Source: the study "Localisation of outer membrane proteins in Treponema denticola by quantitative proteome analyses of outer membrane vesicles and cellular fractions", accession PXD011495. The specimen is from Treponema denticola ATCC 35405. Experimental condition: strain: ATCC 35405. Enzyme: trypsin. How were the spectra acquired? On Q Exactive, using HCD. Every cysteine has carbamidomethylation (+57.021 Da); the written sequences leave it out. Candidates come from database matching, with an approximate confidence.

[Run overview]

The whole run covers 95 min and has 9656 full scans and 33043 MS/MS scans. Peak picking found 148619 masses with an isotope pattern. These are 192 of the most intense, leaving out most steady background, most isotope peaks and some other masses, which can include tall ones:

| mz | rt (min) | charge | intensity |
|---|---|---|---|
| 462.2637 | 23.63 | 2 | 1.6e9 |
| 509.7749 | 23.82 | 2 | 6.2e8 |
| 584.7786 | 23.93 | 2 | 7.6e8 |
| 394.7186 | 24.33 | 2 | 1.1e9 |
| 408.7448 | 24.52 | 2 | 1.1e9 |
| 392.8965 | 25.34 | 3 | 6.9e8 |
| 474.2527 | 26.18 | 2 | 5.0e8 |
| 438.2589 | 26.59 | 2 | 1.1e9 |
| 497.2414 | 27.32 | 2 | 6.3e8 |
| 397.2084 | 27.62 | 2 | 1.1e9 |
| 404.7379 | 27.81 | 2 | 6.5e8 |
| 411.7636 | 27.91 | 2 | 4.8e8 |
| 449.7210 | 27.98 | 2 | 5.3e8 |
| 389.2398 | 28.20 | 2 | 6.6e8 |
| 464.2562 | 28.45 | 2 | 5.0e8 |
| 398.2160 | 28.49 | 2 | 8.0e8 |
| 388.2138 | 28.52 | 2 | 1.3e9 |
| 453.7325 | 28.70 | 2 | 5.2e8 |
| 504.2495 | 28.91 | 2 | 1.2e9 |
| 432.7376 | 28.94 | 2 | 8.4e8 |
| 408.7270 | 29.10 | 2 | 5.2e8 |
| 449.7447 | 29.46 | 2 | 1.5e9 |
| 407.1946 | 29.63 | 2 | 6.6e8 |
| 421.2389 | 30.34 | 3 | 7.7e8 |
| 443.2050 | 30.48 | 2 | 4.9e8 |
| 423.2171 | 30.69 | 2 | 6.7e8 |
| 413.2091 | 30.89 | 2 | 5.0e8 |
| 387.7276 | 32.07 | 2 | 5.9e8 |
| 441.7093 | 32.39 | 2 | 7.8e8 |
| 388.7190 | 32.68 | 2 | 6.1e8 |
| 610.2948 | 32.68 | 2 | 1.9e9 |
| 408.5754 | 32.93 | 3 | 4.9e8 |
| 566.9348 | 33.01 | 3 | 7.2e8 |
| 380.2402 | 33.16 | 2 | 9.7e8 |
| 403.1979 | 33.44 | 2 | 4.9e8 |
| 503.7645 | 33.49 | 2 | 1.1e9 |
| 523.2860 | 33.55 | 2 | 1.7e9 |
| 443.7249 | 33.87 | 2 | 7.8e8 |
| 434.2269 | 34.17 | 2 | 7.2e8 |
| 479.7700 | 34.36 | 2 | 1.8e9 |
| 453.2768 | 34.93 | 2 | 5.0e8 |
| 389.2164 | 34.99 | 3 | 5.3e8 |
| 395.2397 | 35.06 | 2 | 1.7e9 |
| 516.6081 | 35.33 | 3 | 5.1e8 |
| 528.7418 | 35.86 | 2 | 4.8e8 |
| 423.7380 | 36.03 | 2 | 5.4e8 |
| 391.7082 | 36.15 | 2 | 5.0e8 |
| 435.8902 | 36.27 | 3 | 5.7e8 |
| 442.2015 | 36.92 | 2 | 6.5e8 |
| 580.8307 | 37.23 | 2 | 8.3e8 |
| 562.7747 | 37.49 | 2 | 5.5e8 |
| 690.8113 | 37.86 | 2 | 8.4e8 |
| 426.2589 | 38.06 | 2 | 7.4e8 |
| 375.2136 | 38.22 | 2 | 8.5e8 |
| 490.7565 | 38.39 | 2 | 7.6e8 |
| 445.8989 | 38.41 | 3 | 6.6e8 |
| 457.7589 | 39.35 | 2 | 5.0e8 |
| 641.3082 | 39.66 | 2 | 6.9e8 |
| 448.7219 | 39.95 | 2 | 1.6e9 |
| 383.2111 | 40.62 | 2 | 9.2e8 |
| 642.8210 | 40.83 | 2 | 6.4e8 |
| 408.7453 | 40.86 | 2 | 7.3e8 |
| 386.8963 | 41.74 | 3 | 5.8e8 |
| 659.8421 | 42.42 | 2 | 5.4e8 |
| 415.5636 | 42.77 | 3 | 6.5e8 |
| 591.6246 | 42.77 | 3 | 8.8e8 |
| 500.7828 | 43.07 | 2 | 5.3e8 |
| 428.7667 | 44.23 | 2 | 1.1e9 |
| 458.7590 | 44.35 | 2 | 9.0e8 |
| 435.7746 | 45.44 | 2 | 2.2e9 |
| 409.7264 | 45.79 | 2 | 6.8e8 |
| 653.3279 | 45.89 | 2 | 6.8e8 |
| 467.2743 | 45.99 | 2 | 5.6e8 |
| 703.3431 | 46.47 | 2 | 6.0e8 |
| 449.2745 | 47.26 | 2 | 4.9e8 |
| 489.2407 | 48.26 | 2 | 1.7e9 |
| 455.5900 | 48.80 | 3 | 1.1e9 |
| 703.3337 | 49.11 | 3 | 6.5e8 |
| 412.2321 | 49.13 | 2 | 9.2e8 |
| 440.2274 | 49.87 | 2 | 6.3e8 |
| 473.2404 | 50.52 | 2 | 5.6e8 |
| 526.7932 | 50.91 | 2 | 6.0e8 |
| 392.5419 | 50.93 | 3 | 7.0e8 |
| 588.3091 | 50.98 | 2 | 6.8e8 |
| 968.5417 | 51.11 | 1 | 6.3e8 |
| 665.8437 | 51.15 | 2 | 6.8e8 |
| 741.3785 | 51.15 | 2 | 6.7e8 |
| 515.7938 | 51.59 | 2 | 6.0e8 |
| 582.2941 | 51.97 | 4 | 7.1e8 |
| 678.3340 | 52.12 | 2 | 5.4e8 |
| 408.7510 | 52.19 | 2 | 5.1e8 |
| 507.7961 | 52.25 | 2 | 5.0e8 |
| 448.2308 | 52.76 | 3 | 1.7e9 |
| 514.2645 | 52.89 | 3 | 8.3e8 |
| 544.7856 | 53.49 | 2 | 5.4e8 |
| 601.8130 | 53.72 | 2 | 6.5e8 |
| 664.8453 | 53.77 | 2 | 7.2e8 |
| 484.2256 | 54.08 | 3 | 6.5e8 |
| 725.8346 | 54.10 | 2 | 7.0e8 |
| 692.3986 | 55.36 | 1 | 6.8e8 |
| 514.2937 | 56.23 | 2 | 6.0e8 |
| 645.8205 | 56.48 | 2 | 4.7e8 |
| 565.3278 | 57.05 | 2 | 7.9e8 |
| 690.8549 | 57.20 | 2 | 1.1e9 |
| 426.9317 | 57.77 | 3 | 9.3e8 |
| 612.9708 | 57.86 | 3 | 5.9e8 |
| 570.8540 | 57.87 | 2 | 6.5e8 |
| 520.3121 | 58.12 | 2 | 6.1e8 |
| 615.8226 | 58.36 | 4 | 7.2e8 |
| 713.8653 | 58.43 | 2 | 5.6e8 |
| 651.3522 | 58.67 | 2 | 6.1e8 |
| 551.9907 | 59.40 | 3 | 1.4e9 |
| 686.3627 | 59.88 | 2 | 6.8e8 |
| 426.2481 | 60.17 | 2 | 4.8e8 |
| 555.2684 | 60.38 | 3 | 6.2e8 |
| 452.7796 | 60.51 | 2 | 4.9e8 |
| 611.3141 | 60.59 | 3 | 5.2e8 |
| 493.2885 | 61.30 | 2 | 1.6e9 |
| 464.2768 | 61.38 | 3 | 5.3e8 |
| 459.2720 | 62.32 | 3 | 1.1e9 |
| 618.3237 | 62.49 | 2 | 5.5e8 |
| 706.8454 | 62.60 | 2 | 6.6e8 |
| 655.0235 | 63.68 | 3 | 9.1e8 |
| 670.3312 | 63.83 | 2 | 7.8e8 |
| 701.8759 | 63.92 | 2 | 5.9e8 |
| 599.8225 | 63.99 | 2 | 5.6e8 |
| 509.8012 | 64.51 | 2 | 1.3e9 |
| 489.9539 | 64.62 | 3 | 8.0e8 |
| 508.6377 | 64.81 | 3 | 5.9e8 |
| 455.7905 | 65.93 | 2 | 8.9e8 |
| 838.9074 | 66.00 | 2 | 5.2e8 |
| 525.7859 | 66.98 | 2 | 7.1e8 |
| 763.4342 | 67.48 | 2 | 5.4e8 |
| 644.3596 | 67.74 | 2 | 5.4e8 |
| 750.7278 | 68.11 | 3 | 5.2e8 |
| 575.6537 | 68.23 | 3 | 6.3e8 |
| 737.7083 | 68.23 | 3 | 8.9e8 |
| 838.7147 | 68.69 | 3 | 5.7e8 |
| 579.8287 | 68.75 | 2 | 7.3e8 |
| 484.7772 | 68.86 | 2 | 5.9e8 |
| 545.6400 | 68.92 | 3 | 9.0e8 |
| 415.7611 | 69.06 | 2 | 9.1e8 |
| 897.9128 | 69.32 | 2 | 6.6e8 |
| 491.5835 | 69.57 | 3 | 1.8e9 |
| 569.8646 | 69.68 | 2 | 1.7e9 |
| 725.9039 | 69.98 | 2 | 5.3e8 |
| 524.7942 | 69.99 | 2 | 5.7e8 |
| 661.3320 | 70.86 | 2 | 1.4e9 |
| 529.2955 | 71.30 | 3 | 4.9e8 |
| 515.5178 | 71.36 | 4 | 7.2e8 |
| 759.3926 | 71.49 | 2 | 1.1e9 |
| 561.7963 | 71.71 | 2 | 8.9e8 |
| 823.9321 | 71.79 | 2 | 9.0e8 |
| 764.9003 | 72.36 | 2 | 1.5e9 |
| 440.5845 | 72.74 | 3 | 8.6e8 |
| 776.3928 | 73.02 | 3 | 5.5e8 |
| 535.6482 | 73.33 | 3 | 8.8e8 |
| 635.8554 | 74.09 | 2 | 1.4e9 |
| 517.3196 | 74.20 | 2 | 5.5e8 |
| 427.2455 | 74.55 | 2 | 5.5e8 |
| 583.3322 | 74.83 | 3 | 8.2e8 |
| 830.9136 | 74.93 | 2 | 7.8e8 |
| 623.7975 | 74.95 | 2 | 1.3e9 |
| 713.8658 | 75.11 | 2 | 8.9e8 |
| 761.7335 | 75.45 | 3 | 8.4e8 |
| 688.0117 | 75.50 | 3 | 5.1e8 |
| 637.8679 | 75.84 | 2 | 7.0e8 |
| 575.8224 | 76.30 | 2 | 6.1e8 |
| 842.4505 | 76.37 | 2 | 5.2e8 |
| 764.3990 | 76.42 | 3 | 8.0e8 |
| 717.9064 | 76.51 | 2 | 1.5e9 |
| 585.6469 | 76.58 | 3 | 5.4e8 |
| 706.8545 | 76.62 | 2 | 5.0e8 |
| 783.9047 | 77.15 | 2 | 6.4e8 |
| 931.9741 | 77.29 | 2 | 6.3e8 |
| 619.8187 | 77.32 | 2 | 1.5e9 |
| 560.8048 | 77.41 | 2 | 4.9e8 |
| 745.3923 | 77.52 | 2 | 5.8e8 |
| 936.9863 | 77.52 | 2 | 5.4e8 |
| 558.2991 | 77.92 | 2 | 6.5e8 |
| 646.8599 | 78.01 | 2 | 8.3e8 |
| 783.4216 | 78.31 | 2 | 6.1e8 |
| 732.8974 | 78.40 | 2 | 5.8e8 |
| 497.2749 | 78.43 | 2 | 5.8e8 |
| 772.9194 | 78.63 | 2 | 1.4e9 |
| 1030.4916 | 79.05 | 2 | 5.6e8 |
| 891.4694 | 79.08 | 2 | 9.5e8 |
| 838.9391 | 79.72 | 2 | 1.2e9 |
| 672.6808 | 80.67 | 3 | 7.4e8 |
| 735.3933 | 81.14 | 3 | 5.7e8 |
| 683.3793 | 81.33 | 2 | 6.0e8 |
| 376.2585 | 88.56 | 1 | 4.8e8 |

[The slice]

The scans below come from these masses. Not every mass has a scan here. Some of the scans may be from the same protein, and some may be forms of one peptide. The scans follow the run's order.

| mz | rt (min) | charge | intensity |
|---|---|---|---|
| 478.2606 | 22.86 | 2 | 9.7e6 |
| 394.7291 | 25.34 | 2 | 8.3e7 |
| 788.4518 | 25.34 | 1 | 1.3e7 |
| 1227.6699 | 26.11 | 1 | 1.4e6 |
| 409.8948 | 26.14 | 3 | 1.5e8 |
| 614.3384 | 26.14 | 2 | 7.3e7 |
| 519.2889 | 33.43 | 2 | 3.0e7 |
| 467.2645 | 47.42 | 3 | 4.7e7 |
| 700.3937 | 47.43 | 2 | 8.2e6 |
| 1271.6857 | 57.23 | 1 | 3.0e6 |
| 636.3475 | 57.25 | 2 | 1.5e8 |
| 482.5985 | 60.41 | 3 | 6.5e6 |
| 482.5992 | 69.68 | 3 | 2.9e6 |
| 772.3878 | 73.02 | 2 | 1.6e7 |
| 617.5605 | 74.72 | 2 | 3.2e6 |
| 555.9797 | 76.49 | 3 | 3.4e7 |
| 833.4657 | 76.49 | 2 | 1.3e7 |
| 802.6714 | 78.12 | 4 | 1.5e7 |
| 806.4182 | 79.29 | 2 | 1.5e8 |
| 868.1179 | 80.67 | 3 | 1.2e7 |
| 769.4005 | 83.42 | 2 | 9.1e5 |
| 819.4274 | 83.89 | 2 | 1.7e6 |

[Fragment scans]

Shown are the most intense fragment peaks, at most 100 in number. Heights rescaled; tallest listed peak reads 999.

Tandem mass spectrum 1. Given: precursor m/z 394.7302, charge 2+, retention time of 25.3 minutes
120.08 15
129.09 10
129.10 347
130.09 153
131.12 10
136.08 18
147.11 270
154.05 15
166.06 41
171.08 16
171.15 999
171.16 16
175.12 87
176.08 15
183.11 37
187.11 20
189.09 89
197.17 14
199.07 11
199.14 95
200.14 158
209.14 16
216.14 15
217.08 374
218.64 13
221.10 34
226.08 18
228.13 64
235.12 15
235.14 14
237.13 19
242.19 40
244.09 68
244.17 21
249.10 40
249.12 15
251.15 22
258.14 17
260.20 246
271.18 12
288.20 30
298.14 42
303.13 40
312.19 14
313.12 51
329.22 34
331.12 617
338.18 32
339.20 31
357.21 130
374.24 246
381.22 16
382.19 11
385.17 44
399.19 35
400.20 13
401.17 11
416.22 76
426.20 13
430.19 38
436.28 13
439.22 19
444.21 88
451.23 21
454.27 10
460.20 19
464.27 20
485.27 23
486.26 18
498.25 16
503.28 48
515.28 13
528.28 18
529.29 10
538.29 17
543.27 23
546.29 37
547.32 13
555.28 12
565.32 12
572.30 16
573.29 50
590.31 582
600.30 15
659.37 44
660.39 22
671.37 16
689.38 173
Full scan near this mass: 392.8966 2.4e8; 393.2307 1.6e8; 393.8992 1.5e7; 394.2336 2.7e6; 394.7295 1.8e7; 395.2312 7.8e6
Fragment matches:
| m/z | ion |
|---|---|
| 129.10 | y1-H2O |
| 130.09 | y1-NH3 |
| 147.11 | y1 |
| 171.15 | a2 |
| 187.11 | int VS |
| 189.09 | int SE-CO |
| 199.07 | int SE-H2O |
| 199.14 | b2 |
| 200.14 | int NL-CO |
| 217.08 | int SE |
| 226.08 | int EN-H2O |
| 228.13 | int NL |
| 242.19 | y2-H2O |
| 244.09 | int EN |
| 260.20 | y2 |
| 313.12 | int SEN-H2O |
| 331.12 | int SEN |
| 357.21 | y3-NH3 |
| 374.24 | y3 |
| 430.19 | int VSEN |
| 444.21 | int SENL |
| 485.27 | y4-H2O |
| 486.26 | y4-NH3 |
| 503.28 | y4 |
| 572.30 | y5-H2O |
| 573.29 | y5-NH3 |
| 590.31 | y5 |
| 671.37 | y6-H2O |
| 689.38 | y6 |
Hits:
- VVSENLK - 99%

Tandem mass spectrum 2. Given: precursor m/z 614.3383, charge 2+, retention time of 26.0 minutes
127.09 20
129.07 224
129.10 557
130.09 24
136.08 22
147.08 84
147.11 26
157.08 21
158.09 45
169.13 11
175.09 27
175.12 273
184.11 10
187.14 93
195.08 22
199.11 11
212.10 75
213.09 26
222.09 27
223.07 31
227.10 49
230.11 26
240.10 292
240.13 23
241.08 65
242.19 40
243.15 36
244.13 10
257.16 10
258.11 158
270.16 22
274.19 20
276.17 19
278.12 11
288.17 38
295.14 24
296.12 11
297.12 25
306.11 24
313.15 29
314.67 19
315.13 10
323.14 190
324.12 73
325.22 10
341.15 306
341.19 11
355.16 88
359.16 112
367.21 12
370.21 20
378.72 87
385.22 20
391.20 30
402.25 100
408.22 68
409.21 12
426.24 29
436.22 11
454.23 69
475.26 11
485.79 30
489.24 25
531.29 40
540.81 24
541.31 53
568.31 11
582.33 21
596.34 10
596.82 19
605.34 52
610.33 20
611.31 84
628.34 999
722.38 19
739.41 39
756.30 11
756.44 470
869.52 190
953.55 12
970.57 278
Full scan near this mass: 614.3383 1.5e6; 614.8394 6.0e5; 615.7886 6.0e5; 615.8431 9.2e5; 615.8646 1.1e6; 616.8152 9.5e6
Fragment matches:
| m/z | ion |
|---|---|
| 158.09 | y1-NH3 |
| 175.12 | y1 |
| 199.11 | int PE-CO |
| 227.10 | int PE |
| 230.11 | a2 |
| 240.10 | b2-H2O |
| 241.08 | b2-NH3 |
| 242.19 | int IK |
| 257.16 | y2-NH3 |
| 258.11 | b2 |
| 274.19 | y2 |
| 314.67 | y5²⁺ |
| 341.15 | b3-H2O |
| 355.16 | int PEQ |
| 359.16 | b3 |
| 370.21 | y6-NH3²⁺ |
| 378.72 | y6²⁺ |
| 385.22 | y3-NH3 |
| 402.25 | y3 |
| 454.23 | b4-H2O |
| 485.79 | y8²⁺ |
| 531.29 | y4 |
| 540.81 | y9-H2O²⁺ |
| 541.31 | y9-NH3²⁺ |
| 582.33 | b5-H2O |
| 605.34 | precursor-H2O²⁺ |
| 610.33 | y5-H2O |
| 611.31 | y5-NH3 |
| 628.34 | y5 |
| 739.41 | y6-NH3 |
| 756.44 | y6 |
| 869.52 | y7 |
| 953.55 | y8-NH3 |
| 970.57 | y8 |
Hits:
- EQTIKPEQVR - 99%

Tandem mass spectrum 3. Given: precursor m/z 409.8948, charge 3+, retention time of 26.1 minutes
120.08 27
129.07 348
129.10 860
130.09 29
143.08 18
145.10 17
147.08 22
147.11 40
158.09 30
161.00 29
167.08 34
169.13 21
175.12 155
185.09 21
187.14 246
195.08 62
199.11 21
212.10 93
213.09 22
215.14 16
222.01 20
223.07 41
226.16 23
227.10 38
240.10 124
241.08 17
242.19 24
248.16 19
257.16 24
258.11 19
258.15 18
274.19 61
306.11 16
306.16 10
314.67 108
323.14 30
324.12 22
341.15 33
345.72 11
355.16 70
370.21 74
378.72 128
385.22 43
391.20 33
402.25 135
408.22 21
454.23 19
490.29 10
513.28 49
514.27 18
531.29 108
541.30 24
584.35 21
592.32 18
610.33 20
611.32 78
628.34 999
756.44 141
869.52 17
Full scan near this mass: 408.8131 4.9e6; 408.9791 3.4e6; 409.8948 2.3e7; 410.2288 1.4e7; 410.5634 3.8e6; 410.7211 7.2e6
Same neutral mass as scan 2, at another charge and at about the same time. Recurring here: that scan's y2, y3, y4, y5, y5²⁺, y6, y6²⁺ and y7.
Fragment matches:
| m/z | ion |
|---|---|
| 158.09 | y1-NH3 |
| 175.12 | y1 |
| 187.14 | int TI-CO |
| 199.11 | int PE-CO |
| 215.14 | int TI |
| 226.16 | int KP |
| 227.10 | int PE |
| 240.10 | b2-H2O |
| 241.08 | b2-NH3 |
| 242.19 | int IK |
| 257.16 | y2-NH3 |
| 258.11 | b2 |
| 274.19 | y2 |
| 306.16 | y5-NH3²⁺ |
| 314.67 | y5²⁺ |
| 341.15 | b3-H2O |
| 355.16 | int PEQ |
| 370.21 | y6-NH3²⁺ |
| 378.72 | y6²⁺ |
| 385.22 | y3-NH3 |
| 402.25 | y3 |
| 454.23 | b4-H2O |
| 513.28 | y4-H2O |
| 531.29 | y4 |
| 541.30 | y9-NH3²⁺ |
| 610.33 | y5-H2O |
| 611.32 | y5-NH3 |
| 628.34 | y5 |
| 756.44 | y6 |
| 869.52 | y7 |
Hits:
- EQTIKPEQVR - 99%

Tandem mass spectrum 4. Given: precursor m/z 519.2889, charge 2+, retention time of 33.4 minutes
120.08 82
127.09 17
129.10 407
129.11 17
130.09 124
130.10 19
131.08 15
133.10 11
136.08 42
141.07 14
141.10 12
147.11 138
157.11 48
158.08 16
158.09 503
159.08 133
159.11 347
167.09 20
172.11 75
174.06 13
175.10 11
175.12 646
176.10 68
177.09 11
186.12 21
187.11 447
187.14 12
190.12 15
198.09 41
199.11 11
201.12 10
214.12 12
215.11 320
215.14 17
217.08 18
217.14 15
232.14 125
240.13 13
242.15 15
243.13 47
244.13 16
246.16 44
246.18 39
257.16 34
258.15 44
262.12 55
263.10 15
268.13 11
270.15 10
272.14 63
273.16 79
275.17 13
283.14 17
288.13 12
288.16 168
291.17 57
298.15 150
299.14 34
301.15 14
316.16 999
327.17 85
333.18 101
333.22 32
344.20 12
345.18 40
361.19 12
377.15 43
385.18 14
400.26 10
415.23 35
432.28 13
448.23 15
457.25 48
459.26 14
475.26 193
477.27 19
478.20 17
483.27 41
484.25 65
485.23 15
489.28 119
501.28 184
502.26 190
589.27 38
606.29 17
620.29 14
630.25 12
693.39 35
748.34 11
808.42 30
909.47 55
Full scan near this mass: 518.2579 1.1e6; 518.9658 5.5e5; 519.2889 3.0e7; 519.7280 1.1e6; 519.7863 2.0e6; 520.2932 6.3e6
Fragment matches:
| m/z | ion |
|---|---|
| 120.08 | imm F |
| 129.10 | y1-H2O |
| 130.09 | y1-NH3 |
| 147.11 | y1 |
| 246.18 | y2 |
| 327.17 | b3-H2O |
| 333.22 | y3 |
| 345.18 | b3 |
| 432.28 | y4 |
| 589.27 | b5-NH3 |
| 606.29 | b5 |
| 693.39 | y6 |
| 808.42 | y7 |
| 909.47 | y8 |
Hits:
- KTDFNVSVK - 90%

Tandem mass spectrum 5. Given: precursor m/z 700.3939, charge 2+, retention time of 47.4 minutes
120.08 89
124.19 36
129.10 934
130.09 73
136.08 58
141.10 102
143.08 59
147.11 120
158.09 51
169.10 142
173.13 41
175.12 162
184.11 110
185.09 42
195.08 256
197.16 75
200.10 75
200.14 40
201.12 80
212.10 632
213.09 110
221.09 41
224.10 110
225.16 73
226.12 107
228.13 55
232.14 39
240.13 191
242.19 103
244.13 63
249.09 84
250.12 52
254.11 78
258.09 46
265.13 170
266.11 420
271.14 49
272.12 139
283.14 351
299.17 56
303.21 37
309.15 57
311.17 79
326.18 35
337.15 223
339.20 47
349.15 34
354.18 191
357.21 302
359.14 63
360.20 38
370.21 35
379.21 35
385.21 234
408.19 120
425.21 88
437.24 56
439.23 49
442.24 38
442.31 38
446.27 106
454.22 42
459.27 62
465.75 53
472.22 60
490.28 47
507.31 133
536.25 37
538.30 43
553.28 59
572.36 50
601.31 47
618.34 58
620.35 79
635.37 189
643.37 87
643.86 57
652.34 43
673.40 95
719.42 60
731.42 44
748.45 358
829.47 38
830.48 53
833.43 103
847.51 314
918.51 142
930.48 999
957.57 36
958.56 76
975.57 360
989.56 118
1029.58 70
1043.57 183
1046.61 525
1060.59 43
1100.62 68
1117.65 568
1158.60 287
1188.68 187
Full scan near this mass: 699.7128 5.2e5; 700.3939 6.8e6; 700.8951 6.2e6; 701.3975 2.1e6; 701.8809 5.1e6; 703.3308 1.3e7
Fragment matches:
| m/z | ion |
|---|---|
| 120.08 | imm F |
| 129.10 | y1-H2O |
| 130.09 | y1-NH3 |
| 141.10 | int PA-CO |
| 143.08 | int AA |
| 147.11 | y1 |
| 169.10 | int PA |
| 184.11 | a2 |
| 195.08 | b2-NH3 |
| 200.10 | int AQ |
| 200.14 | int QV-CO |
| 212.10 | b2 |
| 228.13 | int QV |
| 240.13 | int PAA |
| 265.13 | b3-H2O |
| 266.11 | b3-NH3 |
| 271.14 | int AAQ |
| 283.14 | b3 |
| 299.17 | int AQV |
| 303.21 | y2 |
| 311.17 | int PAAA |
| 326.18 | a4 |
| 337.15 | b4-NH3 |
| 354.18 | b4 |
| 370.21 | int AAQV |
| 408.19 | b5-NH3 |
| 425.21 | b5 |
| 439.23 | int PAAAQ |
| 490.28 | y4-NH3 |
| 507.31 | y4 |
| 536.25 | b6-NH3 |
| 538.30 | int PAAAQV |
| 553.28 | b6 |
| 618.34 | y5-NH3 |
| 635.37 | y5 |
| 643.37 | y12²⁺ |
| 652.34 | b7 |
| 731.42 | y6-NH3 |
| 748.45 | y6 |
| 847.51 | y7 |
| 958.56 | y8-NH3 |
| 975.57 | y8 |
| 1029.58 | y9-NH3 |
| 1046.61 | y9 |
| 1100.62 | y10-NH3 |
| 1117.65 | y10 |
| 1188.68 | y11 |
Hits:
- NPAAAQVIQGFRK - 99%

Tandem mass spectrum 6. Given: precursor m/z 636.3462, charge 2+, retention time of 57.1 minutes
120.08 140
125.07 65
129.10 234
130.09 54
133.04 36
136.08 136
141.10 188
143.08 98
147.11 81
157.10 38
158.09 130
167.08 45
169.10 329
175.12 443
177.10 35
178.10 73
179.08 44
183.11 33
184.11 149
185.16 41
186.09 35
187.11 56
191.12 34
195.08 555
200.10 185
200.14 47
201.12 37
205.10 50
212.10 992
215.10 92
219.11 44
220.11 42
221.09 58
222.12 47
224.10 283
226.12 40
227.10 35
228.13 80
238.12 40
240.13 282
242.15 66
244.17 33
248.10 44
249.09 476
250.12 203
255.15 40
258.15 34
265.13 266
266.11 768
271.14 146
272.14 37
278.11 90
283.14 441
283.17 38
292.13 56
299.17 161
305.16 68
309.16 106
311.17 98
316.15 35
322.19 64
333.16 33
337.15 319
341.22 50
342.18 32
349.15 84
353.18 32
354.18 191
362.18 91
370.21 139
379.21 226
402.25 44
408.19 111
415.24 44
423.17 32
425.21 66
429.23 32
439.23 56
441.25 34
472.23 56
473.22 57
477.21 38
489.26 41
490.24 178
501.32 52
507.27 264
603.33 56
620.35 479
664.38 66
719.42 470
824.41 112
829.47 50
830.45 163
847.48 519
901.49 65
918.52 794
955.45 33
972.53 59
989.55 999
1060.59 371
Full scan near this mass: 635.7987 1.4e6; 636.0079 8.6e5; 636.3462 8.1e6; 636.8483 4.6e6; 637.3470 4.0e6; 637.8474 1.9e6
Relative to scan 5, the neutral mass is about 128.10 Da lighter. The peaks in common include scan 5's b2, b3, b4 and b5. Moved by the same mass: scan 5's y2 to 175.12 (y1 here), y4 to 379.21 (y3 here), y5 to 507.27 (y4 here), y6 to 620.35 (y5 here), y7 to 719.42 (y6 here).
Fragment matches:
| m/z | ion |
|---|---|
| 120.08 | imm F |
| 141.10 | int PA-CO |
| 143.08 | int AA |
| 158.09 | y1-NH3 |
| 169.10 | int PA |
| 175.12 | y1 |
| 177.10 | int GF-CO |
| 184.11 | a2 |
| 186.09 | int QG |
| 195.08 | b2-NH3 |
| 200.10 | int AQ |
| 200.14 | int QV-CO |
| 205.10 | int GF |
| 212.10 | b2 |
| 228.13 | int QV |
| 240.13 | int PAA |
| 242.15 | int IQ |
| 255.15 | a3 |
| 265.13 | b3-H2O |
| 266.11 | b3-NH3 |
| 271.14 | int AAQ |
| 283.14 | b3 |
| 299.17 | int AQV |
| 305.16 | y2-NH3 |
| 311.17 | int PAAA |
| 322.19 | y2 |
| 333.16 | int QGF |
| 337.15 | b4-NH3 |
| 341.22 | int QVI |
| 342.18 | int AAAQ |
| 354.18 | b4 |
| 362.18 | y3-NH3 |
| 370.21 | int AAQV |
| 379.21 | y3 |
| 408.19 | b5-NH3 |
| 425.21 | b5 |
| 439.23 | int PAAAQ |
| 489.26 | y4-H2O |
| 490.24 | y4-NH3 |
| 507.27 | y4 |
| 603.33 | y5-NH3 |
| 620.35 | y5 |
| 719.42 | y6 |
| 830.45 | y7-NH3 |
| 847.48 | y7 |
| 901.49 | y8-NH3 |
| 918.52 | y8 |
| 972.53 | y9-NH3 |
| 989.55 | y9 |
| 1060.59 | y10 |
Hits:
- NPAAAQVIQGFR - 99%

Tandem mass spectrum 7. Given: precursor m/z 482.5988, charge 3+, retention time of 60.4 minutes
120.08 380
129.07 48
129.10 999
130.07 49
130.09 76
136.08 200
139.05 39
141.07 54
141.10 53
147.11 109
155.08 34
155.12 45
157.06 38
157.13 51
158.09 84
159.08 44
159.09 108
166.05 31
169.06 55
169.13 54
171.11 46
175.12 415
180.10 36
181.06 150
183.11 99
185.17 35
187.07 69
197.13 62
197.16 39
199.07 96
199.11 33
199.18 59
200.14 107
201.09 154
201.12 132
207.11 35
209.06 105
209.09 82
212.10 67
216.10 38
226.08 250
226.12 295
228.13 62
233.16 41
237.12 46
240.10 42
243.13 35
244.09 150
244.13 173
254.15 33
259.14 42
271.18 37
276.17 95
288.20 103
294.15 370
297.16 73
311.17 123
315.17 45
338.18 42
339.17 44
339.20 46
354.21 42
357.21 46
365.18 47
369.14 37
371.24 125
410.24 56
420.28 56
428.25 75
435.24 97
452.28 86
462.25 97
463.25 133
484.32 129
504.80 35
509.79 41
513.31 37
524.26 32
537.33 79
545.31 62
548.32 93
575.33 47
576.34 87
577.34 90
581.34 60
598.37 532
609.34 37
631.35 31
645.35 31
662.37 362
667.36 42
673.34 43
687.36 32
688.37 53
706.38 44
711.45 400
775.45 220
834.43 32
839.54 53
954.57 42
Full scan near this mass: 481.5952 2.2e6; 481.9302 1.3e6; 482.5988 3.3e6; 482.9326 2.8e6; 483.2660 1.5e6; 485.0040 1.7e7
Fragment matches:
| m/z | ion |
|---|---|
| 158.09 | y1-NH3 |
| 175.12 | y1 |
| 216.10 | a2 |
| 226.08 | b2-H2O |
| 244.09 | b2 |
| 271.18 | y2-NH3 |
| 288.20 | y2 |
| 315.17 | int ADK |
| 339.17 | b3-H2O |
| 357.21 | int DKI |
| 371.24 | y3-CH4SO |
| 420.28 | y7-CH4SO²⁺ |
| 428.25 | int IADK |
| 435.24 | y3 |
| 452.28 | y7²⁺ |
| 484.32 | y4-CH4SO |
| 509.79 | y8²⁺ |
| 513.31 | y9-CH4SO²⁺ |
| 545.31 | y9²⁺ |
| 548.32 | y4 |
| 598.37 | y5-CH4SO |
| 645.35 | y5-NH3 |
| 662.37 | y5 |
| 711.45 | y6-CH4SO |
| 775.45 | y6 |
| 839.54 | y7-CH4SO |
| 954.57 | y8-CH4SO |
Hits:
- ENIADKINLM(+15.99)IR - 99%

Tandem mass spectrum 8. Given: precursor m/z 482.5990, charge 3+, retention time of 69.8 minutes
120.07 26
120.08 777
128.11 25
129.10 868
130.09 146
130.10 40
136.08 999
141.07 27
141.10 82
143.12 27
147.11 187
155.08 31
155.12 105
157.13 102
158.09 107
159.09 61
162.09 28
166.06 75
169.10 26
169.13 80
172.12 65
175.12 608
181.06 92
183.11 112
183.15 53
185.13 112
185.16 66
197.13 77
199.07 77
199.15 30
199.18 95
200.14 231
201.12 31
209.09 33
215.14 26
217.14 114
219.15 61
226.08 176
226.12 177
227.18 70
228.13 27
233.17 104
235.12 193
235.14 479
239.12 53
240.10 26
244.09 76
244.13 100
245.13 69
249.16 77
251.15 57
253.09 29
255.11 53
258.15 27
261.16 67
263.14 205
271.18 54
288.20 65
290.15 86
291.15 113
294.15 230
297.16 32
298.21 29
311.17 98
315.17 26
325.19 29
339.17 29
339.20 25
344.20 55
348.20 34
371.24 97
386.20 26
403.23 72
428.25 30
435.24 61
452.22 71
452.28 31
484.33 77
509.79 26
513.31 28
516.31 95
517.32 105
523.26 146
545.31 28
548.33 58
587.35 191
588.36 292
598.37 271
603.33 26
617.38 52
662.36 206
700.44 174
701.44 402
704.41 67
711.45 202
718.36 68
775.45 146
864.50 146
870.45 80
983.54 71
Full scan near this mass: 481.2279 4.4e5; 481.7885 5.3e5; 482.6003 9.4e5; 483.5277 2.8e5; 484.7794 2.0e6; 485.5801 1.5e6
Same precursor as scan 7, but 9 min later. Shared peaks include scan 7's y2, y3, y4, y5, y6, y7²⁺, y8²⁺ and y9²⁺.
Fragment matches:
| m/z | ion |
|---|---|
| 158.09 | y1-NH3 |
| 175.12 | y1 |
| 226.08 | b2-H2O |
| 244.09 | b2 |
| 271.18 | y2-NH3 |
| 288.20 | y2 |
| 339.17 | b3-H2O |
| 371.24 | y3-CH4SO |
| 435.24 | y3 |
| 452.28 | y7²⁺ |
| 484.33 | y4-CH4SO |
| 509.79 | y8²⁺ |
| 513.31 | y9-CH4SO²⁺ |
| 545.31 | y9²⁺ |
| 548.33 | y4 |
| 598.37 | y5-CH4SO |
| 662.36 | y5 |
| 711.45 | y6-CH4SO |
| 775.45 | y6 |
Hits:
- ENIADKINLM(+15.99)IR - 90%
Probable second peptide in the scan: VYLAILDR/2 at m/z 481.79, with b2 263.14, y2 290.15, y3 403.23, y4 516.31, y5 587.35, y6 700.44

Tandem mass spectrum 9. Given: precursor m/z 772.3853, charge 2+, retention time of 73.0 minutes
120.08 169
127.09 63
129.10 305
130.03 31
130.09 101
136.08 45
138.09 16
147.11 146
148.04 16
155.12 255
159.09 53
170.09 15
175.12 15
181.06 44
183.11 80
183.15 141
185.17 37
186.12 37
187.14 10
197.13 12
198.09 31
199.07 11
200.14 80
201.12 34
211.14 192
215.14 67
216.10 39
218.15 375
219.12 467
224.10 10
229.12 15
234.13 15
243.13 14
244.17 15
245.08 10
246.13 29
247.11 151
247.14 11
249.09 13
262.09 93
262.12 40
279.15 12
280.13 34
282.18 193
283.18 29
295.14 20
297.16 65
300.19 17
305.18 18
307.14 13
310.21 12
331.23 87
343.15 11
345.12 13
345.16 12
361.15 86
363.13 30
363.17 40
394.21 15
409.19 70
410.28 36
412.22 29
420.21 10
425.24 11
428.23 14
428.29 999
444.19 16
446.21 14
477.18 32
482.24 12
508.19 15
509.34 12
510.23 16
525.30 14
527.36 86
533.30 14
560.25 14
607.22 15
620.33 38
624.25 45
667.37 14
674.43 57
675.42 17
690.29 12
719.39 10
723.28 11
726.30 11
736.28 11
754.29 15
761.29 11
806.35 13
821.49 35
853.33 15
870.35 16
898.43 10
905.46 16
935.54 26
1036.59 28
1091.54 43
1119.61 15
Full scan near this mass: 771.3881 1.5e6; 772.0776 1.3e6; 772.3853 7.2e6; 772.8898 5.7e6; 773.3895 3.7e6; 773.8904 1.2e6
Fragment matches:
| m/z | ion |
|---|---|
| 120.08 | imm F |
| 129.10 | y1-H2O |
| 130.09 | y1-NH3 |
| 147.11 | y1 |
| 183.11 | b2-CH4SO |
| 183.15 | int PL-CO |
| 197.13 | int VP |
| 198.09 | int TN-H2O |
| 200.14 | y2-H2O |
| 201.12 | y2-NH3 |
| 211.14 | int PL |
| 216.10 | int TN |
| 218.15 | y2 |
| 219.12 | a2 |
| 234.13 | int NF-CO |
| 247.11 | b2 |
| 249.09 | int M(+15.99)T |
| 262.09 | int NM(+15.99) |
| 262.12 | int NF |
| 282.18 | int PLA |
| 295.14 | int FF |
| 297.16 | b3-CH4SO |
| 310.21 | int VPL |
| 331.23 | y3 |
| 343.15 | b3-H2O |
| 345.12 | int NM(+15.99)T-H2O |
| 345.16 | int TNF-H2O |
| 361.15 | b3 |
| 363.13 | int NM(+15.99)T |
| 363.17 | int TNF |
| 394.21 | int FFV |
| 409.19 | int NFF |
| 410.28 | y4-H2O |
| 428.29 | y4 |
| 444.19 | b4-CH4SO |
| 477.18 | int NM(+15.99)TN |
| 508.19 | b4 |
| 527.36 | y5 |
| 674.43 | y6 |
| 723.28 | b6 |
| 806.35 | b7-CH4SO |
| 821.49 | y7 |
| 853.33 | b7-NH3 |
| 870.35 | b7 |
| 935.54 | y8 |
| 1036.59 | y9 |
Hits:
- M(+15.99)VNM(+15.99)TNFFVPLAK - 99%

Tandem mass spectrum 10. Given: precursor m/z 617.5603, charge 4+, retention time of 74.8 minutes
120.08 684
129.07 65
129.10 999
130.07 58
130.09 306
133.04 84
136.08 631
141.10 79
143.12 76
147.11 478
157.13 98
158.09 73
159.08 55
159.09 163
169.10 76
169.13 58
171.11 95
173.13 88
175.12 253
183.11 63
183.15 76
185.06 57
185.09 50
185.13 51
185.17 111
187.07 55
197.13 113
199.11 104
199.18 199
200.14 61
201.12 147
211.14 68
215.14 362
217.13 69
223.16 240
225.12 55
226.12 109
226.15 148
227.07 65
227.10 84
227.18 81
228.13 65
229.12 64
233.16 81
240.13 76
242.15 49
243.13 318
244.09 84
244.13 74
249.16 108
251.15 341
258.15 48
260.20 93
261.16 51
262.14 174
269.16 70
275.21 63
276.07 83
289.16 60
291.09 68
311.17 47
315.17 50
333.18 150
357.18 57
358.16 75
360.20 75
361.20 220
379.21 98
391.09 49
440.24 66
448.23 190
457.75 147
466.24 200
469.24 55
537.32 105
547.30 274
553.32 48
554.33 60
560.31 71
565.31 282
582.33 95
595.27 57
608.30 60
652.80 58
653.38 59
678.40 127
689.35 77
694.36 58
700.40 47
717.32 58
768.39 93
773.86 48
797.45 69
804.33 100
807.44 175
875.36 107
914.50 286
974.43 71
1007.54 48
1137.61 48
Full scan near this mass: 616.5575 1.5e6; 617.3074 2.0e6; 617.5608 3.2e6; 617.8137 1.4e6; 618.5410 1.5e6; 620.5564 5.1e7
Fragment matches:
| m/z | ion |
|---|---|
| 129.10 | y1-H2O |
| 130.09 | y1-NH3 |
| 133.04 | imm C(cam) |
| 147.11 | y1 |
| 223.16 | a2 |
| 244.13 | y2-H2O |
| 251.15 | b2 |
| 262.14 | y2 |
| 315.17 | y3-H2O |
| 333.18 | y3 |
| 357.18 | int ENI |
| 358.16 | int LED |
| 361.20 | b3-H2O |
| 379.21 | b3 |
| 391.09 | int DCD |
| 448.23 | b4-H2O |
| 457.75 | y8²⁺ |
| 466.24 | b4 |
| 469.24 | int PKEN |
| 537.32 | a5 |
| 547.30 | b5-H2O |
| 560.31 | y5 |
| 565.31 | b5 |
| 582.33 | int PKENI |
| 652.80 | y11²⁺ |
| 678.40 | b6 |
| 689.35 | y6 |
| 717.32 | y12²⁺ |
| 773.86 | y13²⁺ |
| 807.44 | b7 |
| 914.50 | y8 |
Hits:
- HIQSVIEILEDCDPKENIADK as its M+1 isotope - 99%

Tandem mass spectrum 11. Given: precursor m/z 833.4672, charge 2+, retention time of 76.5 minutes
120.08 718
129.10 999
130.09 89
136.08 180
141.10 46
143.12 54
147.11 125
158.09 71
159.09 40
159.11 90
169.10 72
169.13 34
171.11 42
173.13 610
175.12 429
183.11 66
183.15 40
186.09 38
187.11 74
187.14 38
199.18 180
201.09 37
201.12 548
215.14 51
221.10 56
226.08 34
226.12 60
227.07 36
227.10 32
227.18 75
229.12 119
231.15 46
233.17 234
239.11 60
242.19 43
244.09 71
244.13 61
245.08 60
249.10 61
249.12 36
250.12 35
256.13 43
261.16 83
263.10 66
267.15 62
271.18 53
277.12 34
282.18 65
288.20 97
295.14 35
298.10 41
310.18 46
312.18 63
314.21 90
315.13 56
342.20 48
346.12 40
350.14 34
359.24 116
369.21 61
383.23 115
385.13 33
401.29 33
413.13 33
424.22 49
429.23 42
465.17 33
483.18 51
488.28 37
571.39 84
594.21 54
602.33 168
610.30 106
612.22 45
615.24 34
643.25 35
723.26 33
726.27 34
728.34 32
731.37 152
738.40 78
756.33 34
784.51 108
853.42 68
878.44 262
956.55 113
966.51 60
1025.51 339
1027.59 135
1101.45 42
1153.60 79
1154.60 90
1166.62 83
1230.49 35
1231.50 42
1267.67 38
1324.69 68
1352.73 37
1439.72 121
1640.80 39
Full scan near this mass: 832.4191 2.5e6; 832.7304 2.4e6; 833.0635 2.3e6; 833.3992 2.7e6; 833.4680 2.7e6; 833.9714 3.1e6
Fragment matches:
| m/z | ion |
|---|---|
| 129.10 | y1-H2O |
| 130.09 | y1-NH3 |
| 136.08 | imm Y |
| 147.11 | y1 |
| 159.09 | imm W |
| 173.13 | a2 |
| 183.11 | b2-H2O |
| 201.12 | b2 |
| 310.18 | y2 |
| 314.21 | b3 |
| 342.20 | int LLD |
| 383.23 | b4-H2O |
| 424.22 | y3 |
| 429.23 | int SLLD |
| 610.30 | y4 |
| 738.40 | y5 |
| 853.42 | y6 |
| 966.51 | y7 |
| 1166.62 | y9 |
| 1352.73 | y11 |
Hits:
- SILSVSLLDKWNYK - 99%

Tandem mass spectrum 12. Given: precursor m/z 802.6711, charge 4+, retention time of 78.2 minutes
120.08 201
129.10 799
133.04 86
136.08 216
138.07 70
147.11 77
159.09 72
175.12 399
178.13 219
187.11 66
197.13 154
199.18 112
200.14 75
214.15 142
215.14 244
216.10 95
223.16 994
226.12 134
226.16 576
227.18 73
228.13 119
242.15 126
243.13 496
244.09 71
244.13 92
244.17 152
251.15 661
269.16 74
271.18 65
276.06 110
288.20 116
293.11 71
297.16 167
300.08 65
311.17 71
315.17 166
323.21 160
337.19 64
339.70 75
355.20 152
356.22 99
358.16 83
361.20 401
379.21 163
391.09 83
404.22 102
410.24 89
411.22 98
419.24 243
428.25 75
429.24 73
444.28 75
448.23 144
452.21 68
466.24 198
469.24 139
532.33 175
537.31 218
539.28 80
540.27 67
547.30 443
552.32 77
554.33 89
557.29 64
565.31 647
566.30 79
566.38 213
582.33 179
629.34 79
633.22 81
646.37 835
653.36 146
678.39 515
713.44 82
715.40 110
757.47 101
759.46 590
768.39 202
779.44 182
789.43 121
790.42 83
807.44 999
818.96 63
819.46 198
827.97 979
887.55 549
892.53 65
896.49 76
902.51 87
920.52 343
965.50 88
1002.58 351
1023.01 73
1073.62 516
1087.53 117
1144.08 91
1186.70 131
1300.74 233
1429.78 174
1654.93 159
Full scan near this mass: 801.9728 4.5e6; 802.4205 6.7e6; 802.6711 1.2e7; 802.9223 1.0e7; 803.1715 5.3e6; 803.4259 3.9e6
Fragment matches:
| m/z | ion |
|---|---|
| 133.04 | imm C(cam) |
| 175.12 | y1 |
| 187.11 | int SV |
| 199.18 | int IL-CO |
| 200.14 | int NI-CO |
| 214.15 | int IQ-CO |
| 215.14 | int IE-CO |
| 216.10 | int QS |
| 223.16 | a2 |
| 226.16 | int PK |
| 227.18 | int IL |
| 228.13 | int NI |
| 242.15 | int IQ |
| 243.13 | int IE |
| 244.09 | int EN |
| 251.15 | b2 |
| 271.18 | y2-NH3 |
| 276.06 | int DC |
| 288.20 | y2 |
| 297.16 | int QSV-H2O |
| 315.17 | int QSV |
| 337.19 | int PKE-H2O |
| 339.70 | b6²⁺ |
| 355.20 | int PKE |
| 356.22 | int IEI |
| 358.16 | int LED |
| 361.20 | b3-H2O |
| 379.21 | b3 |
| 391.09 | int DCD |
| 404.22 | b7²⁺ |
| 419.24 | y3 |
| 429.24 | int SVIE |
| 444.28 | y7²⁺ |
| 448.23 | b4-H2O |
| 466.24 | b4 |
| 469.24 | int PKEN |
| 532.33 | y4 |
| 537.31 | y9²⁺ |
| 547.30 | b5-H2O |
| 552.32 | y14³⁺ |
| 565.31 | b5 |
| 582.33 | int PKENI |
| 629.34 | y5-NH3 |
| 646.37 | y5 |
| 653.36 | int PKENIA |
| 678.39 | b6 |
| 715.40 | y12²⁺ |
| 759.46 | y6 |
| 779.44 | y13²⁺ |
| 789.43 | b7-H2O |
| 807.44 | b7 |
| 818.96 | y14-H2O²⁺ |
| 819.46 | y14-NH3²⁺ |
| 827.97 | y14²⁺ |
| 887.55 | y7 |
| 892.53 | a8 |
| 902.51 | b8-H2O |
| 920.52 | b8 |
| 965.50 | y16²⁺ |
| 1002.58 | y8 |
| 1023.01 | y17²⁺ |
| 1073.62 | y9 |
| 1087.53 | y18²⁺ |
| 1144.08 | y19²⁺ |
| 1186.70 | y10 |
| 1300.74 | y11 |
| 1429.78 | y12 |
| 1654.93 | y14 |
Hits:
- HIQSVIEILEDCDPKENIADKINLMIR as its M+1 isotope - 99%

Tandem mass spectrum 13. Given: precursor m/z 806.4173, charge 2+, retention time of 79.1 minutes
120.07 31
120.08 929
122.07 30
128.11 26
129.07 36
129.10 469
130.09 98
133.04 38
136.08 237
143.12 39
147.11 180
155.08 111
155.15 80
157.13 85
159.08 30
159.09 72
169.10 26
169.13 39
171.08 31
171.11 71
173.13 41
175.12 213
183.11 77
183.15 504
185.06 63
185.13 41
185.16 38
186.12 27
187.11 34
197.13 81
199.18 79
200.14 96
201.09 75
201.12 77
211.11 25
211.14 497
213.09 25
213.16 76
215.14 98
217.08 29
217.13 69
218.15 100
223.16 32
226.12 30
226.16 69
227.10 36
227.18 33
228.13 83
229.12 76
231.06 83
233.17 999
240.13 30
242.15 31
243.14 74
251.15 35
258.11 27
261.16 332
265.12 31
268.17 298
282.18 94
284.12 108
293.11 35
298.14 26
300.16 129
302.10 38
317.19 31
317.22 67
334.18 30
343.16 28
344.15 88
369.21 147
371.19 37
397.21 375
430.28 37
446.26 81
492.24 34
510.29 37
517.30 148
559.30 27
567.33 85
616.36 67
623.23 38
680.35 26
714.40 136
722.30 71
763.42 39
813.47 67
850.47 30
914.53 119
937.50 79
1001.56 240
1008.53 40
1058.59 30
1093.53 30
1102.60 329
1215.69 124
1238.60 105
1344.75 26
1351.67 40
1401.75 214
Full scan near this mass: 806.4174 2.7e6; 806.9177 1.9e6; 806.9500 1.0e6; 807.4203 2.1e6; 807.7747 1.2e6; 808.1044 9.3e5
Fragment matches:
| m/z | ion |
|---|---|
| 120.08 | imm F |
| 129.10 | y1-H2O |
| 130.09 | y1-NH3 |
| 147.11 | y1 |
| 200.14 | y2-H2O |
| 201.12 | y2-NH3 |
| 218.15 | y2 |
| 233.17 | a2 |
| 261.16 | b2 |
| 300.16 | int VAE |
| 302.10 | int DDA |
| 317.22 | y3 |
| 334.18 | int SFV |
| 344.15 | int LDD |
| 371.19 | int AEVA |
| 446.26 | y4 |
| 517.30 | y5 |
| 616.36 | y6 |
| 850.47 | y8 |
| 937.50 | y9 |
| 1008.53 | y10 |
| 1238.60 | y12 |
| 1351.67 | y13 |
Hits:
- FILDDASSFVAEVAK - 99%

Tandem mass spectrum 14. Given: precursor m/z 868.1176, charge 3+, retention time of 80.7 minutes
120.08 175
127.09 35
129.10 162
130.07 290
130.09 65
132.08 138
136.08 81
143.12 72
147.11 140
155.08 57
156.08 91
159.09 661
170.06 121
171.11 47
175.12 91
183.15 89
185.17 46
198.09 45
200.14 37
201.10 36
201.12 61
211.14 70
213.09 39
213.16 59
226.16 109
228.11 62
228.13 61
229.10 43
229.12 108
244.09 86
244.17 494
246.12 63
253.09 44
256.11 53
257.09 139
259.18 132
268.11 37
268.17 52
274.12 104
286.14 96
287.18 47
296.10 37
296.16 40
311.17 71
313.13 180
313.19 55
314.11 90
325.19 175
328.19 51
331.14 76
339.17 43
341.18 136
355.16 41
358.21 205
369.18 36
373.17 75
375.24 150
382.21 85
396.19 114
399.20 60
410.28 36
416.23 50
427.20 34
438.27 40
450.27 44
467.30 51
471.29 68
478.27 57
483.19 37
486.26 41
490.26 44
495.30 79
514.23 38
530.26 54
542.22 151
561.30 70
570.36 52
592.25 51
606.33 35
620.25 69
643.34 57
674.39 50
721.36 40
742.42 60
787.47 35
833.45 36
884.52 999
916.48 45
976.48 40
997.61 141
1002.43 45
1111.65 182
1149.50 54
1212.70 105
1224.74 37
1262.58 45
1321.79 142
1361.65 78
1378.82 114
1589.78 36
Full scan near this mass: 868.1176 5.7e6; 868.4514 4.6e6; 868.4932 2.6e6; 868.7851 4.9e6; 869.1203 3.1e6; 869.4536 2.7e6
Fragment matches:
| m/z | ion |
|---|---|
| 120.08 | imm F |
| 129.10 | y1-H2O |
| 130.09 | y1-NH3 |
| 136.08 | imm Y |
| 147.11 | y1 |
| 159.09 | imm W |
| 226.16 | y2-H2O |
| 244.17 | y2 |
| 246.12 | a2 |
| 256.11 | b2-H2O |
| 274.12 | b2 |
| 313.13 | b3-H2O |
| 325.19 | int INP |
| 328.19 | int DLV |
| 331.14 | b3 |
| 341.18 | y3-NH3 |
| 358.21 | y3 |
| 373.17 | int SGID |
| 471.29 | y4 |
| 483.19 | int FGYD |
| 530.26 | int PDLGF |
| 570.36 | y5 |
| 643.34 | int PDLGFI |
| 916.48 | y16²⁺ |
| 1212.70 | y11 |
Hits:
- WSGIDLVFGYDHPDLGFIVINPK - 90%

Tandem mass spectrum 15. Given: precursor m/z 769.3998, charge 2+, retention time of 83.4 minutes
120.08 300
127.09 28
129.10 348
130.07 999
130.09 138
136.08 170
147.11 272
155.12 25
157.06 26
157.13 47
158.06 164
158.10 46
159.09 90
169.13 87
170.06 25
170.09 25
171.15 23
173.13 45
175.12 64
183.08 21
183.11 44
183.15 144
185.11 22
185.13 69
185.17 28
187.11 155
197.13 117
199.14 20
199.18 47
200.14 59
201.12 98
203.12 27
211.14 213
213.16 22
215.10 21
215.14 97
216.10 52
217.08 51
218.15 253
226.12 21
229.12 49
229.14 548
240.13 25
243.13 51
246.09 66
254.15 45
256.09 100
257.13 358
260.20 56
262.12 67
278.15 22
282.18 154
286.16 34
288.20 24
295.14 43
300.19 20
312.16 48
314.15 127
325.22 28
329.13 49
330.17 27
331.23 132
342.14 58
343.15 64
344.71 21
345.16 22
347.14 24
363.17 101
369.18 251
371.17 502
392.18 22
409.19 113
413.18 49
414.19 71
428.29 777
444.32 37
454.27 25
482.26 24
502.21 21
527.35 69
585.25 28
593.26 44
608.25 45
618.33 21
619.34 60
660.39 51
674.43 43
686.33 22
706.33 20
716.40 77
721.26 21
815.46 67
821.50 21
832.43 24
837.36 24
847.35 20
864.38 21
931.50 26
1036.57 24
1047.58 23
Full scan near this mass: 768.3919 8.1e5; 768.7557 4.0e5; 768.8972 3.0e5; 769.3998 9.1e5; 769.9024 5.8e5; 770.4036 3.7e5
Compared with scan 9, this peptide measures about 5.97 Da lighter. The peaks in common include scan 9's y1, y2, y3, y4, y5, y6 and y7. Moved by the same mass: that scan's b4 to 502.21, b7 to 864.38.
Fragment matches:
| m/z | ion |
|---|---|
| 120.08 | imm F |
| 129.10 | y1-H2O |
| 130.07 | a1 |
| 130.09 | y1-NH3 |
| 147.11 | y1 |
| 157.13 | int LA-CO |
| 158.06 | b1 |
| 169.13 | int VP-CO |
| 183.15 | int PL-CO |
| 185.13 | int LA |
| 197.13 | int VP |
| 200.14 | y2-H2O |
| 201.12 | y2-NH3 |
| 211.14 | int PL |
| 216.10 | int TN |
| 218.15 | y2 |
| 229.14 | a2 |
| 246.09 | int NM |
| 257.13 | b2 |
| 262.12 | int NF |
| 282.18 | int PLA |
| 295.14 | int FF |
| 329.13 | int NMT-H2O |
| 331.23 | y3 |
| 345.16 | int TNF-H2O |
| 347.14 | int NMT |
| 363.17 | int TNF |
| 371.17 | b3 |
| 409.19 | int NFF |
| 428.29 | y4 |
| 502.21 | b4 |
| 527.35 | y5 |
| 585.25 | b5-H2O |
| 674.43 | y6 |
| 821.50 | y7 |
| 847.35 | b7-NH3 |
| 864.38 | b7 |
Hits:
- (+26.02)-MVNMTNFFVPLAK - 90%

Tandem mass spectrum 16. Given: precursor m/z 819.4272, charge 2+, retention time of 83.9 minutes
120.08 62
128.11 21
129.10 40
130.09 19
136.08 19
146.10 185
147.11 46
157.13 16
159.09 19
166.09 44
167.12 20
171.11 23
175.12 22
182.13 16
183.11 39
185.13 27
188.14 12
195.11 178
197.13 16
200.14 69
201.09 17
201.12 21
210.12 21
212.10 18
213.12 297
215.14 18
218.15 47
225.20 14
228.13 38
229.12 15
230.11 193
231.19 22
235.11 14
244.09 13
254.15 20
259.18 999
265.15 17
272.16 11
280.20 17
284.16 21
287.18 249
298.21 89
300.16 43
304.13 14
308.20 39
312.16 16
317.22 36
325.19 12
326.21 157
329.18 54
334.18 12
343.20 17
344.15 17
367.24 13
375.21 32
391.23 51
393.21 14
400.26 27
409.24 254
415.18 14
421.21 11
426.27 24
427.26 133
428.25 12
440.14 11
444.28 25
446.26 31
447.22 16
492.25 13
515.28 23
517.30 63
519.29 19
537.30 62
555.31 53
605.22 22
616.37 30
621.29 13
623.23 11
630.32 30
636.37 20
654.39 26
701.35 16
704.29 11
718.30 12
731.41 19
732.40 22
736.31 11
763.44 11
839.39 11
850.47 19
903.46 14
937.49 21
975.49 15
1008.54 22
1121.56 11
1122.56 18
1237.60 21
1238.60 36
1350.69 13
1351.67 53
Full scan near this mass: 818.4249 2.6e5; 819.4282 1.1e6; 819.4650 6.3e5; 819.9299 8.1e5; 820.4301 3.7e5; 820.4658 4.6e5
Against scan 13, this peptide measures about 26.02 Da heavier. The peaks in common include scan 13's y4, y5, y6, y8, y9, y10, y12 and y13. Moved by the same mass: scan 13's b2 to 287.18.
Fragment matches:
| m/z | ion |
|---|---|
| 120.08 | imm F |
| 129.10 | y1-H2O |
| 130.09 | y1-NH3 |
| 146.10 | a1 |
| 147.11 | y1 |
| 171.11 | int VA |
| 200.14 | y2-H2O |
| 201.09 | int AE |
| 201.12 | y2-NH3 |
| 218.15 | y2 |
| 229.12 | int LD |
| 235.11 | int SF |
| 259.18 | a2 |
| 287.18 | b2 |
| 300.16 | int VAE |
| 317.22 | y3 |
| 334.18 | int SFV |
| 344.15 | int LDD |
| 400.26 | b3 |
| 415.18 | int LDDA |
| 421.21 | int SSFV |
| 428.25 | y4-H2O |
| 446.26 | y4 |
| 447.22 | int FVAE |
| 515.28 | b4 |
| 517.30 | y5 |
| 616.37 | y6 |
| 630.32 | b5 |
| 701.35 | b6 |
| 763.44 | y7 |
| 850.47 | y8 |
| 937.49 | y9 |
| 1008.54 | y10 |
| 1121.56 | b10 |
| 1238.60 | y12 |
| 1351.67 | y13 |
Hits:
- (+26.02)-FILDDASSFVAEVAK - 90%

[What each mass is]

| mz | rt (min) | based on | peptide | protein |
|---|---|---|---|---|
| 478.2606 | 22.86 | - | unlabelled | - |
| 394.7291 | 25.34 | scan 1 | VVSENLK | Uncharacterized protein (Q73PF6) |
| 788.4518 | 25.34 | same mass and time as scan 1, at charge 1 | VVSENLK | Uncharacterized protein (Q73PF6) |
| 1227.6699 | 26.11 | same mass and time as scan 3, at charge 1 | EQTIKPEQVR | Uncharacterized protein (Q73PF6) |
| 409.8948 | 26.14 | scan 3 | EQTIKPEQVR | Uncharacterized protein (Q73PF6) |
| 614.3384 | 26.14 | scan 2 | EQTIKPEQVR | Uncharacterized protein (Q73PF6) |
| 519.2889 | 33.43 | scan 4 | KTDFNVSVK | Uncharacterized protein (Q73PF6) |
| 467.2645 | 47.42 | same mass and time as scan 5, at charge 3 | NPAAAQVIQGFRK | Uncharacterized protein (Q73PF6) |
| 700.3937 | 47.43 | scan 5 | NPAAAQVIQGFRK | Uncharacterized protein (Q73PF6) |
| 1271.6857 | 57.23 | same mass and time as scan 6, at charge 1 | NPAAAQVIQGFR | Uncharacterized protein (Q73PF6) |
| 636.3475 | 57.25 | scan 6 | NPAAAQVIQGFR | Uncharacterized protein (Q73PF6) |
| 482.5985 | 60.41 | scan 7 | ENIADKINLM(+15.99)IR | Uncharacterized protein (Q73PF6) |
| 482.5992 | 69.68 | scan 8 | ENIADKINLM(+15.99)IR | Uncharacterized protein (Q73PF6) |
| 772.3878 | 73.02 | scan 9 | M(+15.99)VNM(+15.99)TNFFVPLAK | Uncharacterized protein (Q73PF6) |
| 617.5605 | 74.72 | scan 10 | HIQSVIEILEDCDPKENIADK as its M+1 isotope | Uncharacterized protein (Q73PF6) |
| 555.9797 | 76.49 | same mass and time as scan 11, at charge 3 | SILSVSLLDKWNYK | Uncharacterized protein (Q73PF6) |
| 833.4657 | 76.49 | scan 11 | SILSVSLLDKWNYK | Uncharacterized protein (Q73PF6) |
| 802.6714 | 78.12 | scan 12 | HIQSVIEILEDCDPKENIADKINLMIR as its M+1 isotope | Uncharacterized protein (Q73PF6) |
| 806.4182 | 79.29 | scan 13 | FILDDASSFVAEVAK | Uncharacterized protein (Q73PF6) |
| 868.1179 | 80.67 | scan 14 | WSGIDLVFGYDHPDLGFIVINPK | Uncharacterized protein (Q73PF6) |
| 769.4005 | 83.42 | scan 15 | (+26.02)-MVNMTNFFVPLAK | Uncharacterized protein (Q73PF6) |
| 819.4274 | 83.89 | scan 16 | (+26.02)-FILDDASSFVAEVAK | Uncharacterized protein (Q73PF6) |

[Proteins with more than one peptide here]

- Scans 1, 2, 3, 4, 5, 6, 7, 8, 9, 10, 11, 12, 13, 14, 15 and 16: 12 peptides of Uncharacterized protein (TDE_0843, Q73PF6). These scans cover residues 1-131 of its 341 residues.